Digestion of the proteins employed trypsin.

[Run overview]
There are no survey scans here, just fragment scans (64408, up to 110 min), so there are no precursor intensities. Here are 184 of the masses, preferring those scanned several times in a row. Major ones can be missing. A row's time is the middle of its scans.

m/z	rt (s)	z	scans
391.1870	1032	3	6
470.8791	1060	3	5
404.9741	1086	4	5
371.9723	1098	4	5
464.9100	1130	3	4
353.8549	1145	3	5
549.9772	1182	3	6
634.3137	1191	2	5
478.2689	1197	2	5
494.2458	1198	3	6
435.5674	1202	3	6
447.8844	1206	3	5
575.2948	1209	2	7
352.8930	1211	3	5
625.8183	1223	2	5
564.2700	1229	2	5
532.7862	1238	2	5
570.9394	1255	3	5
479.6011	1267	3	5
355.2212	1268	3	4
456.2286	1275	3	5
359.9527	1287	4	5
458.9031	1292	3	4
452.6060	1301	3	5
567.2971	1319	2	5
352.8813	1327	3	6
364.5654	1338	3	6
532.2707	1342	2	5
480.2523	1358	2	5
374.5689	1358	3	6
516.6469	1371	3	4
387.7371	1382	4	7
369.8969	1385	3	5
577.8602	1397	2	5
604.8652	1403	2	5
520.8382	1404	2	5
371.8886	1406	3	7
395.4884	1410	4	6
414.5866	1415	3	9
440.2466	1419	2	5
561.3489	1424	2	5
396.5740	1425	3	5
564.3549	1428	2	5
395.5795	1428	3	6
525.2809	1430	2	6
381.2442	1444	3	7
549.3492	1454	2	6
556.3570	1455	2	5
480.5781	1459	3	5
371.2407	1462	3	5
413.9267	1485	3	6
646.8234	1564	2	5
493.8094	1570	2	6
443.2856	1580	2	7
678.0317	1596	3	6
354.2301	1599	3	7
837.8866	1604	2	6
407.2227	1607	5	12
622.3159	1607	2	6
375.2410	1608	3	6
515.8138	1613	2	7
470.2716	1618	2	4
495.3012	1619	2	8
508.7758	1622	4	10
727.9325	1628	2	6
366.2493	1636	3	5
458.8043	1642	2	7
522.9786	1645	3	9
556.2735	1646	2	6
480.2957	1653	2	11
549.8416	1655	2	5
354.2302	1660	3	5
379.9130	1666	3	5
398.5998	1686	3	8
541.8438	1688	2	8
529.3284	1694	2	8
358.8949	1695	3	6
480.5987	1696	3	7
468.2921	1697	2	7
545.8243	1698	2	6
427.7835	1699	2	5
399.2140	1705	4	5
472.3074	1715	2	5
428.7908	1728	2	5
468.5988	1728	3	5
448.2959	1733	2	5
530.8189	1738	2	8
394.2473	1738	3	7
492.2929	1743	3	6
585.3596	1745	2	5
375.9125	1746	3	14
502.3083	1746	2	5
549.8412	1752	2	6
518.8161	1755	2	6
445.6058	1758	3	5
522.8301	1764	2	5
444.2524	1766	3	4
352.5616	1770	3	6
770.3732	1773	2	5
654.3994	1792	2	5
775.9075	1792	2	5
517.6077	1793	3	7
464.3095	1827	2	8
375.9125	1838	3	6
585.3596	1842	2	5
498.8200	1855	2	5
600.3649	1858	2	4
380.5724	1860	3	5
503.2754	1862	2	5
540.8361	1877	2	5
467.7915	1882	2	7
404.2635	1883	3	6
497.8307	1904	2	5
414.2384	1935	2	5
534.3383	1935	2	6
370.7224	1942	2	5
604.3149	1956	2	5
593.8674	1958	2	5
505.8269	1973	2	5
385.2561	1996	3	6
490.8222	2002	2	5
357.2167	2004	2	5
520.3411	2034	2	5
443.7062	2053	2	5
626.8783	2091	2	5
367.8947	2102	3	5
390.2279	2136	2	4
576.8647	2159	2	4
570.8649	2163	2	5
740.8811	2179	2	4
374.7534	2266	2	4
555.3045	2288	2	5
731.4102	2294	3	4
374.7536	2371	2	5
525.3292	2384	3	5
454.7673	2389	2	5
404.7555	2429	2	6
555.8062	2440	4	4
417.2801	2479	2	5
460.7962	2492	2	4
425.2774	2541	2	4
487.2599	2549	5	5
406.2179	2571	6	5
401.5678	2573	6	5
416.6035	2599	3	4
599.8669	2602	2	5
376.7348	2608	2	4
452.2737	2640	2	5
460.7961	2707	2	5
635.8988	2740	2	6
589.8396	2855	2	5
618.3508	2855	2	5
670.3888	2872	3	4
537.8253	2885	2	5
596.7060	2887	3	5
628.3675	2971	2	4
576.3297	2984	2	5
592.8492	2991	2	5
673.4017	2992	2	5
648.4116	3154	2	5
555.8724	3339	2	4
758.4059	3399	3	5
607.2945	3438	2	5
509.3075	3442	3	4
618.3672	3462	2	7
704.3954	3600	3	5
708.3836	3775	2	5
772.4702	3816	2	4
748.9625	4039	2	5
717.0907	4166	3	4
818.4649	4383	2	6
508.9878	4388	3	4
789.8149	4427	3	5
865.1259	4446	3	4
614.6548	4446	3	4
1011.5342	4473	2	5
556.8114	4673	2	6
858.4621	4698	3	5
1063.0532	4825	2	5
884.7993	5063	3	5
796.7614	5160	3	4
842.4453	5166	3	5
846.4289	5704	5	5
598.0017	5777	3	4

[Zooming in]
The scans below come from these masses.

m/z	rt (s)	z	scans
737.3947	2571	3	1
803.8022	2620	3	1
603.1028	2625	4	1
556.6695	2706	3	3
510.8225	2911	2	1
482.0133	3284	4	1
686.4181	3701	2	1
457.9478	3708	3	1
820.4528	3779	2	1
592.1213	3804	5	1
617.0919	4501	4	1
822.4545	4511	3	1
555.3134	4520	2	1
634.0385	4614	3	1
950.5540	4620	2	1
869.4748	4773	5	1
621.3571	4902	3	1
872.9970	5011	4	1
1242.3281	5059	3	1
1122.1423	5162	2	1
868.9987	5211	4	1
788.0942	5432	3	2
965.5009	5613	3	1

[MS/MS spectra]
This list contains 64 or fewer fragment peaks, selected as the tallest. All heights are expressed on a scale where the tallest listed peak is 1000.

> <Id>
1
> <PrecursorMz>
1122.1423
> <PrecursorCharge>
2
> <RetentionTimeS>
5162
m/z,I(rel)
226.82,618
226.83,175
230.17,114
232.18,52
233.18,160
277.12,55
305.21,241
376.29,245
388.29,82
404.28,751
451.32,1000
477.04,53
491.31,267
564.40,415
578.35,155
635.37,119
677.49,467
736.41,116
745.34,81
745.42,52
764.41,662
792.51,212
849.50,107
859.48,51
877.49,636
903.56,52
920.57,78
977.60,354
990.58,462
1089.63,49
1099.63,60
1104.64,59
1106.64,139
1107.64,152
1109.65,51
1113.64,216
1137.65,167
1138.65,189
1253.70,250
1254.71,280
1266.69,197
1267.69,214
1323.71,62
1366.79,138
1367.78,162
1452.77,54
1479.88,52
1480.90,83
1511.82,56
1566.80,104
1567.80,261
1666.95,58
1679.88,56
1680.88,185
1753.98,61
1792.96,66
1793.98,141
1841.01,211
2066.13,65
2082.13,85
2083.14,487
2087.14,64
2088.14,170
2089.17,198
Marked peaks:
- 451.32: y1 +K[+304.2071]
- 564.40: y2 +L
- 677.49: y3 +L
- 792.51: y4 +D
- 920.57: y5 +Q
- 977.60: y6 +G
- 1106.64: y7 +E
- 1253.70: y8 +F
- 1366.79: y9 +L
- 1479.88: y10 +I
- 404.28: b1 +[+304.2071]-V
- 491.31: b2 +S
- 578.35: b3 +S
- 635.37: b4 +G
- 764.41: b5 +E
- 877.49: b6 +I
- 990.58: b7 +L
- 1137.65: b8 +F
- 1266.69: b9 +E
- 1323.71: b10 +G
- 1566.80: b12 +QD
- 1679.88: b13 +L
- 1792.96: b14 +L
- 903.56: y5-NH3
- 859.48: b6-H2O
- 376.29: a1
- 736.41: a5
- 849.50: a6
- 1109.65: a8
- 1113.64: parent-NH3(2+)
- 277.12: internal FE
- 305.21: tag ion
- 1107.64: y7+i
- 1138.65: b8+i
- 1267.69: b9+i
- 1367.78: y9+i
- 1793.98: b14+i
ID: [+304.2071]-VSSGEILFEGQDLLK[+304.2071] (confidence 0.99)

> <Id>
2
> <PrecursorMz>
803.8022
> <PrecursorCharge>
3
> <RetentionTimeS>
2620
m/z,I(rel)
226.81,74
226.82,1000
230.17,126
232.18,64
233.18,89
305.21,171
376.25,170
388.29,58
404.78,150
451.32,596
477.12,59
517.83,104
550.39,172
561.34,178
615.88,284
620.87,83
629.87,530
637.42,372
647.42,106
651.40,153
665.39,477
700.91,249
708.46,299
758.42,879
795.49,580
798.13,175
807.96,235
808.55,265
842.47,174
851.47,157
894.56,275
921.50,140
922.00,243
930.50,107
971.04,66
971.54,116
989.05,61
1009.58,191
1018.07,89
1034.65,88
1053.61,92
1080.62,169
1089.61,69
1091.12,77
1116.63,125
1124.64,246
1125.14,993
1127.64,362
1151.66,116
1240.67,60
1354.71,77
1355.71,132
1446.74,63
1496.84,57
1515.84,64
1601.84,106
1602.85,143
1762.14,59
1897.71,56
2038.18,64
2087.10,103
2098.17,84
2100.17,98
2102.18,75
Marked peaks:
- 451.32: y1 +K[+304.2071]
- 550.39: y2 +V
- 637.42: y3 +S
- 708.46: y4 +A
- 795.49: y5 +S
- 894.56: y6 +V
- 1009.58: y7 +D
- 1080.62: y8 +A
- 1151.66: y9 +A
- 1601.84: y13
- 376.25: b1 +[+304.2071]-A
- 808.55: b2 +K[+304.2071]
- 404.78: b2(2+)
- 1034.65: b4 +PE
- 517.83: b4(2+)
- 561.34: b5(2+) +S
- 629.87: b6(2+) +H
- 665.39: b7(2+) +A
- 700.91: b8(2+) +A
- 1515.84: b9 +D
- 758.42: b9(2+)
- 807.96: b10(2+) +V
- 851.47: b11(2+) +S
- 930.50: b13(2+) +AS
- 620.87: b6-H2O(2+)
- 842.47: b11-H2O(2+)
- 921.50: b13-H2O(2+)
- 922.00: b13-NH3(2+)
- 971.04: b14-H2O(2+)
- 971.54: b14-NH3(2+)
- 798.13: parent-NH3(3+)
- 305.21: tag ion
- 1602.85: y13+i
ID: [+304.2071]-AK[+304.2071]PESHAADVSASVK[+304.2071] (confidence 0.99)

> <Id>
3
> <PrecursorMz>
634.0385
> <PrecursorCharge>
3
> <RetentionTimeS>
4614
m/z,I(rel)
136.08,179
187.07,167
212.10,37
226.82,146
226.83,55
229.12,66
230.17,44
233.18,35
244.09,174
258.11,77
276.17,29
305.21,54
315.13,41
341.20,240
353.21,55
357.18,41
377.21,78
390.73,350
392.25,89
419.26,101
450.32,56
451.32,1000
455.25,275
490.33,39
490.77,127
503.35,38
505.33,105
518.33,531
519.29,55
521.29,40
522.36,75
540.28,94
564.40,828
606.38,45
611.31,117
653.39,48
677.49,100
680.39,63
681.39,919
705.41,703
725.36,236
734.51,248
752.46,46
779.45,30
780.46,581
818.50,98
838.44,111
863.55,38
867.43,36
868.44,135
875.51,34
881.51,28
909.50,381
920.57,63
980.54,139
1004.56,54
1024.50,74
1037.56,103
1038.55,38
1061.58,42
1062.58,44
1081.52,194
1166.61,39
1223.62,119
Marked peaks:
- 451.32: y1 +K[+304.2071]
- 564.40: y2 +L
- 677.49: y3 +L
- 734.51: y4 +G
- 863.55: y5 +E
- 920.57: y6 +G
- 419.26: b1 +[+304.2071]-N
- 518.33: b2 +V
- 681.39: b3 +Y
- 780.46: b4 +V
- 909.50: b5 +E
- 980.54: b6 +A
- 1037.56: b7 +G
- 1166.61: b8 +E
- 1223.62: b9 +G
- 490.33: a2
- 653.39: a3
- 752.46: a4
- 881.51: a5
- 187.07: internal GE
- 229.12: internal VE
- 244.09: internal GEG
- 258.11: internal EAG
- 315.13: internal AGEG
- 357.18: internal VEAG
- 136.08: imm Y
- 305.21: tag ion
ID: [+304.2071]-NVYVEAGEGLLK[+304.2071] (confidence 0.99)
Apparently also in the isolation window: [+304.2071]-SLEALGGELNAYTTR, charge 3, m/z 633.68; its peaks: y2 276.17, y3 377.21, b2 505.33, y4 540.28, y5 611.31, b4 705.41, y6 725.36, b5 818.50, y7 838.44, b6 875.51, y9 1024.50, b8 1061.58, y10 1081.52

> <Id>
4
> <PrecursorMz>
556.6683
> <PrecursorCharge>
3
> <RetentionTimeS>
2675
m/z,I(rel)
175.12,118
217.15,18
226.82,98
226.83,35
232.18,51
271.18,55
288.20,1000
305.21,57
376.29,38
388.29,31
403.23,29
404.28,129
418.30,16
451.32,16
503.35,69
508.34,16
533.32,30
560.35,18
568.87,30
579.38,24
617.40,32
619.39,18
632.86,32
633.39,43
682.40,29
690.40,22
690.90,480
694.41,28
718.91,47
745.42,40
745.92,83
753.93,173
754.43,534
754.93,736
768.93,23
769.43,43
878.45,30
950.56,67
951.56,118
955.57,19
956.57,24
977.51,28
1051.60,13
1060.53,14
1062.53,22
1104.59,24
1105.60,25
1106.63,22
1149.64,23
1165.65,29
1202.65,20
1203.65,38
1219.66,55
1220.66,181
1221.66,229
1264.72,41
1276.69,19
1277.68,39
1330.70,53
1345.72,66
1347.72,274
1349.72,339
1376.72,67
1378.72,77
Marked peaks:
- 175.12: y1 +R
- 288.20: y2 +I
- 403.23: y3 +D
- 1051.60: y6 +SK[+304.2071]E
- 1165.65: y7 +N
- 1264.72: y8 +V
- 632.86: y8(2+)
- 404.28: b1 +[+304.2071]-V
- 503.35: b2 +V
- 617.40: b3 +N
- 568.87: b5(2+) +SK[+304.2071]
- 633.39: b6(2+) +E
- 690.90: b7(2+) +D
- 271.18: y2-NH3
- 560.35: b5-NH3(2+)
- 682.40: b7-NH3(2+)
- 376.29: a1
- 305.21: tag ion
ID: [+304.2071]-VVNSK[+304.2071]EDIR (confidence 0.99)

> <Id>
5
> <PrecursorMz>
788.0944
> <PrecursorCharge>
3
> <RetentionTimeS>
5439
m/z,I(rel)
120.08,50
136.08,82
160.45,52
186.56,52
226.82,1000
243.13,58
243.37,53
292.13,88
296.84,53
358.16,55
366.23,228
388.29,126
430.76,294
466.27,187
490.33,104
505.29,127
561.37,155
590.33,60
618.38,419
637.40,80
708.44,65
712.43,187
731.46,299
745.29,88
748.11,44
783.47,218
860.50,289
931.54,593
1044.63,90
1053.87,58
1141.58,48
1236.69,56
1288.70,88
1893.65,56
Marked peaks:
- 712.43: y4
- 783.47: y5 +A
- 505.29: b2 +[+304.2071]-AE
- 618.38: b3 +I
- 731.46: b4 +I
- 860.50: b5 +E
- 931.54: b6 +A
- 1044.63: b7 +I
- 1288.70: b9 +ED
- 637.40: y3-H2O
- 243.13: internal EI
- 292.13: internal YQ
- 358.16: internal IED
- 490.33: internal GK[+304.2071]
- 561.37: internal AGK[+304.2071]
- 708.44: internal AGK[+304.2071]F
- 120.08: imm F
- 136.08: imm Y
ID: [+304.2071]-AEIIEAIEDYQAGK[+304.2071]FG (confidence 0.99)

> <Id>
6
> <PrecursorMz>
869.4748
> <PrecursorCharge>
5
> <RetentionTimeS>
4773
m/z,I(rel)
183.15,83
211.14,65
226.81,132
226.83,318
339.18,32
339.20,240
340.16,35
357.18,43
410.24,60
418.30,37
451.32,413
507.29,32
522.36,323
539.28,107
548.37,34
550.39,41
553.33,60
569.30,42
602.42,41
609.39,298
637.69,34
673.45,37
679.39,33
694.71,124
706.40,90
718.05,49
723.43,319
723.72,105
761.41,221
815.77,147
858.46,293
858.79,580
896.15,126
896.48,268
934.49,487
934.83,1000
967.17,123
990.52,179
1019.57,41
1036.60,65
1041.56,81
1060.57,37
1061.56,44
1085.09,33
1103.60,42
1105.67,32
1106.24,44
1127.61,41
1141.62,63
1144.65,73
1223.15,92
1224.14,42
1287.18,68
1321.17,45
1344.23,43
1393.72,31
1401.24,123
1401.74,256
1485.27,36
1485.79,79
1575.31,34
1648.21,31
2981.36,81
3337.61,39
Marked peaks:
- 451.32: y1 +K[+304.2071]
- 522.36: y2 +A
- 609.39: y3 +S
- 723.43: y4 +N
- 1036.60: y7 +AEL
- 1041.56: b13(2+)
- 694.71: b13(3+)
- 1085.09: b14(2+) +S
- 723.72: b14(3+)
- 1141.62: b15(2+) +L
- 761.41: b15(3+)
- 1223.15: b16(2+) +Y
- 815.77: b16(3+)
- 1287.18: b17(2+) +Q
- 858.46: b17(3+)
- 896.15: b18(3+) +I
- 1401.24: b19(2+) +D
- 934.49: b19(3+)
- 1485.27: b21(2+) +PA
- 990.52: b21(3+)
- 1060.57: b23(3+) +PL
- 706.40: y4-NH3
- 1019.57: y7-NH3
- 679.39: y10-NH3(2+)
- 183.15: internal PL-CO
- 211.14: internal PL
- 339.20: internal PLQ
- 357.18: internal QID
- 410.24: internal APLQ
- 507.29: internal PAPLQ
- 539.28: internal PLQAE
- 858.79: b17(3+)+i
- 896.48: b18(3+)+i
- 934.83: b19(3+)+i
- 1401.74: b19(2+)+i
ID: [+304.2071]-RNFIEGDK[+304.2071]VNQGDSLYQIDPAPLQAELNSAK[+304.2071] (confidence 0.90)

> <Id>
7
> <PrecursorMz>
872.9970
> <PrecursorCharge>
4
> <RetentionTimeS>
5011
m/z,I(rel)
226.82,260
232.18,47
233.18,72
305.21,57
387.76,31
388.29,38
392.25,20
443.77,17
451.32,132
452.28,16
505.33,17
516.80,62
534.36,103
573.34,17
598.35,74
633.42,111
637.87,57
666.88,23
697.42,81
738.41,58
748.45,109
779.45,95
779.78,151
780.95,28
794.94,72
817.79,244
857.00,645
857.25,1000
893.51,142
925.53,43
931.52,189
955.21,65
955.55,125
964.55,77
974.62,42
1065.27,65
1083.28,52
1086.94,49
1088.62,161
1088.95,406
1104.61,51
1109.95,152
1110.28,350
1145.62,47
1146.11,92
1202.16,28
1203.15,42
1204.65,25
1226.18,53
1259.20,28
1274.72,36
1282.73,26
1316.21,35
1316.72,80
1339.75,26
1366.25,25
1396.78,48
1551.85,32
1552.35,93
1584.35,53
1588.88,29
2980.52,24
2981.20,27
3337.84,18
Marked peaks:
- 451.32: y1 +K[+304.2071]
- 598.35: y2 +M[+15.9949]
- 697.42: y3 +V
- 925.53: y5 +ID
- 392.25: b1 +[+304.2071]-S
- 505.33: b2 +L
- 387.76: b4(2+) +LR
- 452.28: b5(2+) +E
- 516.80: b6(2+) +E
- 573.34: b7(2+) +I
- 1274.72: b8 +E
- 637.87: b8(2+)
- 738.41: b11(2+) +GSG
- 1588.88: b12 +I
- 794.94: b12(2+)
- 779.45: b16(3+)
- 1226.18: b17(2+) +D
- 817.79: b17(3+)
- 1282.73: b18(2+) +I
- 1396.78: b20(2+) +ID
- 931.52: b20(3+)
- 964.55: b21(3+) +V
- 534.36: y2-CH4SO
- 633.42: y3-CH4SO
- 748.45: y4-CH4SO
- 974.62: y6-CH4SO
- 443.77: b5-NH3(2+)
- 857.00: parent-CH4SO(4+)
- 305.21: tag ion
- 779.78: b16(3+)+i
- 857.25: parent-CH4SO(4+)+i
ID: [+304.2071]-SLLREEIEGSGILSK[+304.2071]DDIIDVM[+15.9949]K[+304.2071] (confidence 0.99)

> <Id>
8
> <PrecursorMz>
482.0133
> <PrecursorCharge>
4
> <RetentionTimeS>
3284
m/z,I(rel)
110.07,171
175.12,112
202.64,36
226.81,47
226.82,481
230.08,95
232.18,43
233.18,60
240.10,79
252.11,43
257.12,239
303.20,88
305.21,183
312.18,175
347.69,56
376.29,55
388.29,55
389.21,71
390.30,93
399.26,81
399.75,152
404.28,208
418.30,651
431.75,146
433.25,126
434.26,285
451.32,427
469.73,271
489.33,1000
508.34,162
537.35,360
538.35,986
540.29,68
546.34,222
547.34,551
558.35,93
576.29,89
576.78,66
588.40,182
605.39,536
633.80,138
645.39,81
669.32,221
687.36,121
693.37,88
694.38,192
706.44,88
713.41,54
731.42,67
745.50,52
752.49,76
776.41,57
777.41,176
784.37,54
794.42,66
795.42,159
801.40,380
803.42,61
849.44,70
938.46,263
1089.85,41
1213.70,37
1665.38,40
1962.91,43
Marked peaks:
- 175.12: y1 +R
- 312.18: y2 +H
- 540.29: y4 +VE
- 687.36: y5 +F
- 801.40: y6 +N
- 938.46: y7 +H
- 469.73: y7(2+)
- 576.29: y9(2+) +NV
- 633.80: y10(2+) +N[+0.9840]
- 669.32: y11(2+) +A
- 418.30: b1 +[+304.2071]-L
- 489.33: b2 +A
- 588.40: b3 +V
- 693.37: b10(2+)
- 784.37: y6-NH3
- 390.30: a1
- 110.07: imm H
- 305.21: tag ion
ID: [+304.2071]-LAVAN[+0.9840]NVHNFVEHR (confidence 0.55) / [+304.2071]-LAVANN[+0.9840]VHNFVEHR (confidence 0.40)

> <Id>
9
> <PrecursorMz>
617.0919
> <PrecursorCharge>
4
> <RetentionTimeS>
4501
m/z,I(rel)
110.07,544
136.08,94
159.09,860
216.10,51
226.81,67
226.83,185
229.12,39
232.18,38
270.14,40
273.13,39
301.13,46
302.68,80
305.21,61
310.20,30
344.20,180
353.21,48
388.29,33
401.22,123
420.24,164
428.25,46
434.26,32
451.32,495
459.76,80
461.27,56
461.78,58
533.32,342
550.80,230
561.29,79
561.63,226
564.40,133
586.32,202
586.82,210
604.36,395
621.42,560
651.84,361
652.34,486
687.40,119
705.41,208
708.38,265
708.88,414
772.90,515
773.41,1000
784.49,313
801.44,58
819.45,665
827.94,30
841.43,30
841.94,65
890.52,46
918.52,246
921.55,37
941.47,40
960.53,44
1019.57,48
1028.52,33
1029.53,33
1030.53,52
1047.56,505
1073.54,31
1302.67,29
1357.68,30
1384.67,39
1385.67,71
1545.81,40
Marked peaks:
- 451.32: y1 +K[+304.2071]
- 564.40: y2 +I
- 621.42: y3 +G
- 784.49: y4 +Y
- 921.55: y5 +H
- 461.27: y5(2+)
- 550.80: b7(2+)
- 586.32: b8(2+) +A
- 1302.67: b9 +M
- 651.84: b9(2+)
- 708.38: b10(2+) +L
- 772.90: b11(2+) +E
- 841.43: b12(2+) +H
- 561.29: b12(3+)
- 110.07: imm H
- 136.08: imm Y
- 305.21: tag ion
- 461.78: y5(2+)+i
- 586.82: b8(2+)+i
- 652.34: b9(2+)+i
- 708.88: b10(2+)+i
ID: [+304.2071]-GREPQLDAMLEHYGIK[+304.2071] (confidence 0.99)

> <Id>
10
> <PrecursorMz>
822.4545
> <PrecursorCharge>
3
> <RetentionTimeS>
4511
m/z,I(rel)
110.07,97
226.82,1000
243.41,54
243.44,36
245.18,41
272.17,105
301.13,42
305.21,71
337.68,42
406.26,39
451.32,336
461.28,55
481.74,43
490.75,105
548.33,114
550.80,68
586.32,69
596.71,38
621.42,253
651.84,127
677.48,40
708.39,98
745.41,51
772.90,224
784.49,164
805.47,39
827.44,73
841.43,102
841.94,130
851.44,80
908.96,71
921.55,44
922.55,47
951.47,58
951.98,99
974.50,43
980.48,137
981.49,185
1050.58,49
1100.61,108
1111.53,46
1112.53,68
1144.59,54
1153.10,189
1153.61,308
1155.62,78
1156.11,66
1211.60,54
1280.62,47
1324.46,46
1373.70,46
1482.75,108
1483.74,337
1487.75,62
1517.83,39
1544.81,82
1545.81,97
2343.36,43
Same neutral mass as scan 9, at another charge and at about the same time. Shared peaks include that scan's b10(2+), b11(2+), b12(2+), y1, y3, y4, y5 and y5(2+).
Marked peaks:
- 451.32: y1 +K[+304.2071]
- 621.42: y3 +GI
- 784.49: y4 +Y
- 921.55: y5 +H
- 461.28: y5(2+)
- 1050.58: y6 +E
- 974.50: y14(2+)
- 1100.61: b7
- 550.80: b7(2+)
- 586.32: b8(2+) +A
- 651.84: b9(2+) +M
- 708.39: b10(2+) +L
- 1544.81: b11 +E
- 772.90: b11(2+)
- 841.43: b12(2+) +H
- 951.47: b14(2+) +YG
- 1153.61: b8-H2O
- 110.07: imm H
- 305.21: tag ion
- 841.94: b12(2+)+i
- 922.55: y5+i
- 951.98: b14(2+)+i
- 1545.81: b11+i
ID: [+304.2071]-GREPQLDAMLEHYGIK[+304.2071] (confidence 0.99)

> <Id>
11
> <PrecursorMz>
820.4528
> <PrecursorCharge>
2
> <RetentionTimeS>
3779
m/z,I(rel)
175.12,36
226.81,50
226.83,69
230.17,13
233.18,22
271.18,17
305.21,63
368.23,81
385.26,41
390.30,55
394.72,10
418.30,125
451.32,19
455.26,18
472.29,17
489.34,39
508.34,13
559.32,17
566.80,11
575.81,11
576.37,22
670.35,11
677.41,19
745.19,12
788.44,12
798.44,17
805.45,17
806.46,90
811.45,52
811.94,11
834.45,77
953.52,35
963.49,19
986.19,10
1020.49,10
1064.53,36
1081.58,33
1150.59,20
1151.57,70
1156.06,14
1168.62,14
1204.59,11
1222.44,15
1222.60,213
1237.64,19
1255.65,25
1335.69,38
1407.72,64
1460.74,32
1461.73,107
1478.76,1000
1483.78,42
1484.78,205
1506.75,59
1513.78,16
Marked peaks:
- 175.12: y1 +R
- 385.26: y3 +PL
- 472.29: y4 +S
- 559.32: y5 +S
- 834.45: y7 +FQ
- 963.49: y8 +E
- 1064.53: y9 +T
- 1151.57: y10 +S
- 1222.60: y11 +A
- 418.30: b1 +[+304.2071]-I
- 489.34: b2 +A
- 576.37: b3 +S
- 677.41: b4 +T
- 806.46: b5 +E
- 953.52: b6 +F
- 1081.58: b7 +Q
- 1168.62: b8 +S
- 1255.65: b9 +S
- 271.18: y2-NH3
- 368.23: y3-NH3
- 455.26: y4-NH3
- 670.35: y6-NH3
- 1204.59: y11-H2O
- 788.44: b5-H2O
- 1150.59: b8-H2O
- 1237.64: b9-H2O
- 1335.69: b10-NH3
- 390.30: a1
- 811.45: parent-H2O(2+)
- 811.94: parent-NH3(2+)
- 305.21: tag ion
ID: [+304.2071]-IASTEFQSSPLR (confidence 0.99)

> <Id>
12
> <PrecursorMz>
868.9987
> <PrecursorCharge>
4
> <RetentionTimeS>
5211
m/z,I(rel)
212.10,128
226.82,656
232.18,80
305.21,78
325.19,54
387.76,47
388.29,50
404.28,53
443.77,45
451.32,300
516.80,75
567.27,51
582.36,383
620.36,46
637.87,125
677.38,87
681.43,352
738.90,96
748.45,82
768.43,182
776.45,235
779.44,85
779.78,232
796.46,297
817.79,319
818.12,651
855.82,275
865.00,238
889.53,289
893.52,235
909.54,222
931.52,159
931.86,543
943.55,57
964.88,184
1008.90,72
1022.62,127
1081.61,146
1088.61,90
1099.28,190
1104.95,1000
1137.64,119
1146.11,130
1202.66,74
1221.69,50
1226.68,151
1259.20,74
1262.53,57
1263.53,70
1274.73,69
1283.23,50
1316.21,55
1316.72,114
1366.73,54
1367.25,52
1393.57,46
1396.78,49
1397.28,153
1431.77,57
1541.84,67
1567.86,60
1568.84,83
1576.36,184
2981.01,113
Compared with scan 7, the neutral mass is about 15.99 Da lighter. The peaks in common include scan 7's b6(2+), b8, b8(2+), b16(3+), b17(3+), b20(2+), b20(3+) and y1. Moved by the same mass: that scan's y2 to 582.36, y3 to 681.43, y5 to 909.54.
Marked peaks:
- 451.32: y1 +K[+304.2071]
- 582.36: y2 +M
- 681.43: y3 +V
- 796.46: y4 +D
- 909.54: y5 +I
- 1022.62: y6 +I
- 387.76: b4(2+)
- 516.80: b6(2+) +EE
- 1274.73: b8 +IE
- 637.87: b8(2+)
- 779.44: b16(3+)
- 817.79: b17(3+) +D
- 1396.78: b20(2+) +IID
- 931.52: b20(3+)
- 443.77: b5-NH3(2+)
- 748.45: internal LSK[+304.2071]D
- 305.21: tag ion
- 779.78: b16(3+)+i
- 818.12: b17(3+)+i
- 1397.28: b20(2+)+i
ID: [+304.2071]-SLLREEIEGSGILSK[+304.2071]DDIIDVMK[+304.2071] (confidence 0.90)
Apparently also in the isolation window: [+304.2071]-VTDGVLPNIESADQMYMNFR, charge 3, m/z 868.76; its peaks: y4 567.27, b3 620.36, b4 677.38, b5 776.45, b6 889.53, y10 1262.53

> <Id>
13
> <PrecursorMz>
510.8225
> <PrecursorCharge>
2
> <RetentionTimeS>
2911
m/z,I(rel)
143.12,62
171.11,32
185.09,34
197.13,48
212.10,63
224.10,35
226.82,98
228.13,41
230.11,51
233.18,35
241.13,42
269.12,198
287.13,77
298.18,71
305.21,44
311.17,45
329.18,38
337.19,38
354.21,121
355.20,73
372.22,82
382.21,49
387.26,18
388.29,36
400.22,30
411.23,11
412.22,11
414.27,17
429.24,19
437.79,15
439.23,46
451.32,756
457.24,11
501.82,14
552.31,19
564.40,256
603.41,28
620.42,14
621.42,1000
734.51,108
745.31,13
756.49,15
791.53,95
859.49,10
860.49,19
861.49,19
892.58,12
Marked peaks:
- 451.32: y1 +K[+304.2071]
- 564.40: y2 +L
- 621.42: y3 +G
- 734.51: y4 +L
- 791.53: y5 +G
- 892.58: y6 +T
- 230.11: b3 +GAT
- 287.13: b4 +G
- 400.22: b5 +L
- 457.24: b6 +G
- 603.41: y3-H2O
- 437.79: y6-H2O(2+)
- 212.10: b3-H2O
- 269.12: b4-H2O
- 382.21: b5-H2O
- 439.23: b6-H2O
- 552.31: b7-H2O
- 372.22: a5
- 429.24: a6
- 501.82: parent-H2O(2+)
- 143.12: internal GL-CO
- 171.11: internal GL
- 228.13: internal GLG
- 329.18: internal TGLG
- 305.21: tag ion
ID: GATGLGLK[+304.2071] (confidence 0.99)

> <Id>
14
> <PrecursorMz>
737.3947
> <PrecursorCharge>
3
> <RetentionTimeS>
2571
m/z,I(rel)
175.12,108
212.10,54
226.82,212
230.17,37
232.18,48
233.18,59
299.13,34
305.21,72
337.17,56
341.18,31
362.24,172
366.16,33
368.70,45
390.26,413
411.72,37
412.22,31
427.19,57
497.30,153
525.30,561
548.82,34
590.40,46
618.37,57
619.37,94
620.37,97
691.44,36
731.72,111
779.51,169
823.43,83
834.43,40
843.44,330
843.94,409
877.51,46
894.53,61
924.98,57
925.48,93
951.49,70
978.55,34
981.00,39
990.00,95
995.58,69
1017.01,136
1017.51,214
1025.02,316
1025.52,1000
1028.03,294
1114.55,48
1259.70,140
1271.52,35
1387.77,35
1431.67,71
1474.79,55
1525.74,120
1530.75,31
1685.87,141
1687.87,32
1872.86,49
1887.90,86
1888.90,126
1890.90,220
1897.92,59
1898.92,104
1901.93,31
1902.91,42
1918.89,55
Marked peaks:
- 175.12: y1 +R
- 779.51: y4 +ATK[+304.2071]
- 390.26: y4(2+)
- 894.53: y5 +D
- 995.58: y6 +T
- 548.82: y7(2+) +T
- 1259.70: y8 +Y
- 1474.79: y10 +SQ
- 1685.87: y12 +PN
- 843.44: y12(2+)
- 924.98: y13(2+) +Y
- 362.24: b1 +[+304.2071]-G
- 525.30: b2 +Y
- 823.43: b5 +PNS
- 951.49: b6 +Q
- 1114.55: b7 +Y
- 1431.67: b10 +TTD
- 590.40: y2-NH3
- 691.44: y3-NH3
- 877.51: y5-NH3
- 978.55: y6-NH3
- 834.43: y12-H2O(2+)
- 497.30: a2
- 731.72: parent-NH3(3+)
- 299.13: internal PNS
- 366.16: internal YTT
- 427.19: internal PNSQ
- 305.21: tag ion
- 843.94: y12(2+)+i
- 925.48: y13(2+)+i
ID: [+304.2071]-GYPNSQYTTDATK[+304.2071]R (confidence 0.99)

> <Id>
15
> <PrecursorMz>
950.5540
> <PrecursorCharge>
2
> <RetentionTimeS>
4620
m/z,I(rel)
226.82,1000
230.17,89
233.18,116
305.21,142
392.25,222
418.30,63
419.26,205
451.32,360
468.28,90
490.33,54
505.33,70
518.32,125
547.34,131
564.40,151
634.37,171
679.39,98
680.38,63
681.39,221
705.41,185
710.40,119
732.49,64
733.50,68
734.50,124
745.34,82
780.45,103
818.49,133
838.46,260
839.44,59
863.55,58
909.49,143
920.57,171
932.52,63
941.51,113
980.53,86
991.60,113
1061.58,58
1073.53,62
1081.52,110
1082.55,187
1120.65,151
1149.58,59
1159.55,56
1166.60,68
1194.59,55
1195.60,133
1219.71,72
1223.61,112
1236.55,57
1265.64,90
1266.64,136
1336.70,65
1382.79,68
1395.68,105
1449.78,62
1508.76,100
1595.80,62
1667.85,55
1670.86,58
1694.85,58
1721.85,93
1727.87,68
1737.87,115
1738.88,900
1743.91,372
Same neutral mass as scan 3, in a different charge state and at about the same time. Shared peaks include that scan's b6, b8, b9, y1, y2, y4, y5 and y6.
Marked peaks:
- 451.32: y1 +K[+304.2071]
- 564.40: y2 +L
- 734.50: y4 +GL
- 863.55: y5 +E
- 920.57: y6 +G
- 991.60: y7 +A
- 1120.65: y8 +E
- 1219.71: y9 +V
- 1382.79: y10 +Y
- 419.26: b1 +[+304.2071]-N
- 518.32: b2 +V
- 681.39: b3 +Y
- 780.45: b4 +V
- 909.49: b5 +E
- 980.53: b6 +A
- 1166.60: b8 +GE
- 1223.61: b9 +G
- 1336.70: b10 +L
- 1449.78: b11 +L
- 490.33: a2
- 305.21: tag ion
ID: [+304.2071]-NVYVEAGEGLLK[+304.2071] (confidence 0.99)
Apparently also in the isolation window: [+304.2071]-SLEALGGELNAYTTR, charge 2, m/z 950.01; its peaks: b2 505.33, b3 634.37, b4 705.41, b5 818.49, y10 1081.52, y12 1265.64

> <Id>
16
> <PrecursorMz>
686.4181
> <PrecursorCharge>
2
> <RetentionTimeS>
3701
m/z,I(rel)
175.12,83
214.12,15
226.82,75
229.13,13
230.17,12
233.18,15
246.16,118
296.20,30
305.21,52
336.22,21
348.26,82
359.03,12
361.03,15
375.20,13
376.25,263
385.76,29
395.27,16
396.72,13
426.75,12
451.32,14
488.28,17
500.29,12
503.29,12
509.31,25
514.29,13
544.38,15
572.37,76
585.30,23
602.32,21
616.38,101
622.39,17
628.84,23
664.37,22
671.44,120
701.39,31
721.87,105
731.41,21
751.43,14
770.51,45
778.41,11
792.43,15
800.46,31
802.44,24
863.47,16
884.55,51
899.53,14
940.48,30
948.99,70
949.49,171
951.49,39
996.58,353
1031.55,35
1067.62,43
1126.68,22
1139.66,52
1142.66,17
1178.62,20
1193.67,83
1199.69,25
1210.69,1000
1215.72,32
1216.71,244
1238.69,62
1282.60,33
Marked peaks:
- 175.12: y1 +R
- 246.16: y2 +A
- 375.20: y3 +E
- 488.28: y4 +I
- 602.32: y5 +N
- 701.39: y6 +V
- 800.46: y7 +V
- 899.53: y8 +V
- 996.58: y9 +P
- 376.25: b1 +[+304.2071]-A
- 572.37: b3 +PV
- 671.44: b4 +V
- 770.51: b5 +V
- 884.55: b6 +N
- 1126.68: b8 +IE
- 229.13: y2-NH3
- 585.30: y5-NH3
- 348.26: a1
- 544.38: a3
- 296.20: internal PVV
- 395.27: internal PVVV
- 509.31: internal PVVVN
- 622.39: internal PVVVNI
- 305.21: tag ion
ID: [+304.2071]-APVVVNIEAR (confidence 0.99)
Apparently also in the isolation window: [+304.2071]-GRYQAFTQADLTNLR, charge 3, m/z 686.71; its peaks: y4 503.29, y5 616.38, y6 731.41, y7 802.44, y9 1031.55, y10 1178.62

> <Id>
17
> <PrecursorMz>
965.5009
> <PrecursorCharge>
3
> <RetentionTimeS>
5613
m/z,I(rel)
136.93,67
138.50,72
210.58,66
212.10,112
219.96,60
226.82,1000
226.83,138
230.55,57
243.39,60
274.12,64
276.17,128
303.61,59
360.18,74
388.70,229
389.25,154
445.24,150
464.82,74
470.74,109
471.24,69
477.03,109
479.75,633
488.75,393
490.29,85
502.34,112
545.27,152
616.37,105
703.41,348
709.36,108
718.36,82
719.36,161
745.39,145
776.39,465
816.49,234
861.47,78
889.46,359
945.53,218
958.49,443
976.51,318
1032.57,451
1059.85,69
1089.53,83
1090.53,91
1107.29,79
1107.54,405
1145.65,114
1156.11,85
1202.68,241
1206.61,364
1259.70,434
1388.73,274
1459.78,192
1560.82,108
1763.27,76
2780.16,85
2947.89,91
Marked peaks:
- 276.17: y2 +TR
- 389.25: y3 +L
- 502.34: y4 +I
- 616.37: y5 +N
- 703.41: y6 +S
- 816.49: y7 +I
- 945.53: y8 +E
- 1032.57: y9 +S
- 1145.65: y10 +L
- 1202.68: y11 +G
- 1259.70: y12 +G
- 1388.73: y13 +E
- 1459.78: y14 +A
- 1560.82: y15 +T
- 490.29: b2 +[+304.2071]-NA
- 719.36: b4 +ND
- 776.39: b5 +G
- 889.46: b6 +I
- 976.51: b7 +S
- 1107.54: b8 +M
- 1206.61: b9 +V
- 958.49: b7-H2O
- 1089.53: b8-H2O
- 861.47: a6
- 1090.53: b8-H2O+i
ID: [+304.2071]-NANDGISMVQTAEGGLSEISNILTR (confidence 0.99)

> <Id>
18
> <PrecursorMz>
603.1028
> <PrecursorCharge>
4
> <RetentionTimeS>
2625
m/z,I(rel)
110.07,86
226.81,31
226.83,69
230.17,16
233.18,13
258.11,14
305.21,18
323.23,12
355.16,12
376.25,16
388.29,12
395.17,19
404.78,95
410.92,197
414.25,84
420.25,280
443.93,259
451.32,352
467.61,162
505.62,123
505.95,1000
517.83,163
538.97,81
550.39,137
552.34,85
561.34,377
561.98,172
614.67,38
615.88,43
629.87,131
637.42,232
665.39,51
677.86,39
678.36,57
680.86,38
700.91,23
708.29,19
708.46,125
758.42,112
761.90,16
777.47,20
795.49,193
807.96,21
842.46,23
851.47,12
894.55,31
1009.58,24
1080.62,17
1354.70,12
Same neutral mass as scan 2, in a different charge state and at about the same time. Recurring here: that scan's y1, y2, y3, y4, y5, y6, y7 and y8.
Marked peaks:
- 451.32: y1 +K[+304.2071]
- 550.39: y2 +V
- 637.42: y3 +S
- 708.46: y4 +A
- 795.49: y5 +S
- 894.55: y6 +V
- 1009.58: y7 +D
- 1080.62: y8 +A
- 376.25: b1 +[+304.2071]-A
- 404.78: b2(2+) +K[+304.2071]
- 517.83: b4(2+) +PE
- 561.34: b5(2+) +S
- 629.87: b6(2+) +H
- 420.25: b6(3+)
- 665.39: b7(2+) +A
- 443.93: b7(3+)
- 700.91: b8(2+) +A
- 467.61: b8(3+)
- 758.42: b9(2+) +D
- 505.95: b9(3+)
- 807.96: b10(2+) +V
- 538.97: b10(3+)
- 851.47: b11(2+) +S
- 777.47: y5-H2O
- 552.34: b5-H2O(2+)
- 842.46: b11-H2O(2+)
- 258.11: internal AAD
- 395.17: internal HAAD
- 110.07: imm H
- 305.21: tag ion
ID: [+304.2071]-AK[+304.2071]PESHAADVSASVK[+304.2071] (confidence 0.99)

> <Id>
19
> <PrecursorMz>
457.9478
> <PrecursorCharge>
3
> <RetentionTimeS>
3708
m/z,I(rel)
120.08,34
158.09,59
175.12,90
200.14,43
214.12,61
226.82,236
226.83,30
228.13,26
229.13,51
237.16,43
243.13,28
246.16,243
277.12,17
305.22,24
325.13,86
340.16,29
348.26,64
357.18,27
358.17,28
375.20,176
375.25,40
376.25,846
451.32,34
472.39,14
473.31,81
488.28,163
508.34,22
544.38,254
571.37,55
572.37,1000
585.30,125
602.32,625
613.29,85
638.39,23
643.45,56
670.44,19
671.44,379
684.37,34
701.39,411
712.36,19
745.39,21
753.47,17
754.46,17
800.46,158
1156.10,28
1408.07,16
The same neutral mass as scan 16, in a different charge state and at about the same time. The peaks in common include scan 16's b4, y1, y2, y3, y4, y5, y6 and y7.
Marked peaks:
- 175.12: y1 +R
- 246.16: y2 +A
- 375.20: y3 +E
- 488.28: y4 +I
- 602.32: y5 +N
- 701.39: y6 +V
- 800.46: y7 +V
- 376.25: b1 +[+304.2071]-A
- 473.31: b2 +P
- 572.37: b3 +V
- 671.44: b4 +V
- 158.09: y1-NH3
- 229.13: y2-NH3
- 357.18: y3-H2O
- 358.17: y3-NH3
- 585.30: y5-NH3
- 684.37: y6-NH3
- 348.26: a1
- 544.38: a3
- 643.45: a4
- 200.14: internal NI-CO
- 214.12: internal VN
- 228.13: internal NI
- 243.13: internal IE
ID: [+304.2071]-APVVVNIEAR (confidence 0.99)

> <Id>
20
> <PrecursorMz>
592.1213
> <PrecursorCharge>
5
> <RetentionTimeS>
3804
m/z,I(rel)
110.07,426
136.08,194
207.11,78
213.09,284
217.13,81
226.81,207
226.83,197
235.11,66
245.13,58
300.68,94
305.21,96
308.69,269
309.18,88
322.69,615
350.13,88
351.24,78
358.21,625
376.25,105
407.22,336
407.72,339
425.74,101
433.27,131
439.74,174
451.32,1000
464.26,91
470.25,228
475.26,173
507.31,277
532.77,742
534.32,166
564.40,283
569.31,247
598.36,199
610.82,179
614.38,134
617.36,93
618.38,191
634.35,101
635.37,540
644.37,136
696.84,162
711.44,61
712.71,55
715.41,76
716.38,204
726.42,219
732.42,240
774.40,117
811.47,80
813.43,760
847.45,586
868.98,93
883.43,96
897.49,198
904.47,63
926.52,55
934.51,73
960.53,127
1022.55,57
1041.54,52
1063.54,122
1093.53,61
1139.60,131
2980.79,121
Marked peaks:
- 451.32: y1 +K[+304.2071]
- 564.40: y2 +L
- 351.24: y3(2+) +H
- 618.38: y8(2+)
- 726.42: y10(2+) +SE
- 811.47: y12(2+) +GI
- 868.98: y13(2+) +N[+0.9840]
- 897.49: y14(2+) +G
- 507.31: b2 +[+304.2071]-TT
- 644.37: b3 +H
- 322.69: b3(2+)
- 715.41: b4 +A
- 358.21: b4(2+)
- 439.74: b5(2+) +Y
- 475.26: b6(2+) +A
- 532.77: b7(2+) +D
- 610.82: b9(2+) +VG
- 696.84: b11(2+) +N[+0.9840]G
- 207.11: internal AY-CO
- 235.11: internal AY
- 350.13: internal YAD
- 110.07: imm H
- 136.08: imm Y
- 305.21: tag ion
ID: [+304.2071]-TTHAYADVGN[+0.9840]GISEHGLLNHLK[+304.2071] (confidence 0.99)

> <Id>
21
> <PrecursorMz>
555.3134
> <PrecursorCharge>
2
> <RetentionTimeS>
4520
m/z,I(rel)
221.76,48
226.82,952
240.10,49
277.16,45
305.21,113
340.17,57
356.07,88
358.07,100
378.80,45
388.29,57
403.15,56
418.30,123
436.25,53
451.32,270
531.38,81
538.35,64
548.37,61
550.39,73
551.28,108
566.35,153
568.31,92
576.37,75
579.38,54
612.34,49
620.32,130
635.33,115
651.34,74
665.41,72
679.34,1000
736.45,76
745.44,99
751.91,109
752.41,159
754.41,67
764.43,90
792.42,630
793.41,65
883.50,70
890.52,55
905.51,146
Marked peaks:
- 451.32: y1 +K[+304.2071]
- 550.39: y2 +V
- 665.41: y3 +D
- 736.45: y4 +A
- 305.21: tag ion
ID: [+42.0106]-M[+15.9949]AIADVK[+304.2071] (confidence 0.70)

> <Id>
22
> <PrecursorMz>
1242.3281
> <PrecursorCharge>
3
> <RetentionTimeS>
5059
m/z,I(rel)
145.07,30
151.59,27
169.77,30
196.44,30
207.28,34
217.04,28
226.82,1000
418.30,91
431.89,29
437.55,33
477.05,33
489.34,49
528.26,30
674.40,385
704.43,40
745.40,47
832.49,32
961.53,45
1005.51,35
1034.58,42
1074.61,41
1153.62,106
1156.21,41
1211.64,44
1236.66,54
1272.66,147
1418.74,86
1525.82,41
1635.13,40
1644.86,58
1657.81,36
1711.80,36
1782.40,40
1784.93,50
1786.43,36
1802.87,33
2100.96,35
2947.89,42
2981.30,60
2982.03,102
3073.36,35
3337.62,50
Marked peaks:
- 674.40: y6
- 1005.51: y9 +ESD
- 1272.66: y12 +PGI
- 1644.86: y16
- 1153.62: y20(2+)
- 418.30: b1 +[+304.2071]-L
- 489.34: b2 +A
- 704.43: b4 +SQ
- 832.49: b6 +GA
- 961.53: b7 +E
- 1074.61: b8 +L
- 1418.74: b12
ID: [+304.2071]-LASQGAELGTAN[+0.9840]GK[+304.2071]GDASTLPGIESDPFAALR as its M+1 isotope (confidence 0.90)

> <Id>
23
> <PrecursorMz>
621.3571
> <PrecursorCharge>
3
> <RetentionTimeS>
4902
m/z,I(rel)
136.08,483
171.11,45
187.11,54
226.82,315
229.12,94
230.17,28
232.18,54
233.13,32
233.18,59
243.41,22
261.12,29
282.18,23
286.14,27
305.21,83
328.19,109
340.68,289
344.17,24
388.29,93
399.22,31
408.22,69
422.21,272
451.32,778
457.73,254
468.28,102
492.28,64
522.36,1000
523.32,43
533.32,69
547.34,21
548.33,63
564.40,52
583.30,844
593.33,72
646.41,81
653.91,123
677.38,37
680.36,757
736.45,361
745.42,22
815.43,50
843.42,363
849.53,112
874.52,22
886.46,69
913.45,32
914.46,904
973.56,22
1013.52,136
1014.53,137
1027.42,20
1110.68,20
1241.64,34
Marked peaks:
- 451.32: y1 +K[+304.2071]
- 522.36: y2 +A
- 736.45: y4 +DV
- 849.53: y5 +L
- 468.28: b1 +[+304.2071]-Y
- 583.30: b2 +D
- 680.36: b3 +P
- 843.42: b4 +Y
- 914.46: b5 +A
- 1013.52: b6 +V
- 1241.64: b8 +LD
- 815.43: a4
- 886.46: a5
- 171.11: internal AV
- 229.12: internal LD
- 233.13: internal PY-CO
- 261.12: internal PY
- 286.14: internal DVA
- 328.19: internal VLD
- 399.22: internal AVLD
- 136.08: imm Y
- 305.21: tag ion
- 1014.53: b6+i
ID: [+304.2071]-YDPYAVLDVAK[+304.2071] (confidence 0.99)

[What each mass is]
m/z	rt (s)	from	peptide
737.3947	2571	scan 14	[+304.2071]-GYPNSQYTTDATK[+304.2071]R
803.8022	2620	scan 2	[+304.2071]-AK[+304.2071]PESHAADVSASVK[+304.2071]
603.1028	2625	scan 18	[+304.2071]-AK[+304.2071]PESHAADVSASVK[+304.2071]
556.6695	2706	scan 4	[+304.2071]-VVNSK[+304.2071]EDIR
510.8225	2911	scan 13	GATGLGLK[+304.2071]
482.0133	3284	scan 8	[+304.2071]-LAVAN[+0.9840]NVHNFVEHR (site uncertain)
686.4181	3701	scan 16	[+304.2071]-APVVVNIEAR
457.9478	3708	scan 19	[+304.2071]-APVVVNIEAR
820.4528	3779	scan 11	[+304.2071]-IASTEFQSSPLR
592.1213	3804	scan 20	[+304.2071]-TTHAYADVGN[+0.9840]GISEHGLLNHLK[+304.2071]
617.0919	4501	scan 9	[+304.2071]-GREPQLDAMLEHYGIK[+304.2071]
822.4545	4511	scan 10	[+304.2071]-GREPQLDAMLEHYGIK[+304.2071]
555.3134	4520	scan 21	[+42.0106]-M[+15.9949]AIADVK[+304.2071] (uncertain)
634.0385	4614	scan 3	[+304.2071]-NVYVEAGEGLLK[+304.2071]
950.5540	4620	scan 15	[+304.2071]-NVYVEAGEGLLK[+304.2071]
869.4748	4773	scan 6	[+304.2071]-RNFIEGDK[+304.2071]VNQGDSLYQIDPAPLQAELNSAK[+304.2071]
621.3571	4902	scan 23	[+304.2071]-YDPYAVLDVAK[+304.2071]
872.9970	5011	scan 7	[+304.2071]-SLLREEIEGSGILSK[+304.2071]DDIIDVM[+15.9949]K[+304.2071]
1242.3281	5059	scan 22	[+304.2071]-LASQGAELGTAN[+0.9840]GK[+304.2071]GDASTLPGIESDPFAALR as its M+1 isotope
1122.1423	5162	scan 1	[+304.2071]-VSSGEILFEGQDLLK[+304.2071]
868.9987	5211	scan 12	[+304.2071]-SLLREEIEGSGILSK[+304.2071]DDIIDVMK[+304.2071]
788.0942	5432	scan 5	[+304.2071]-AEIIEAIEDYQAGK[+304.2071]FG
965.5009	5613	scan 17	[+304.2071]-NANDGISMVQTAEGGLSEISNILTR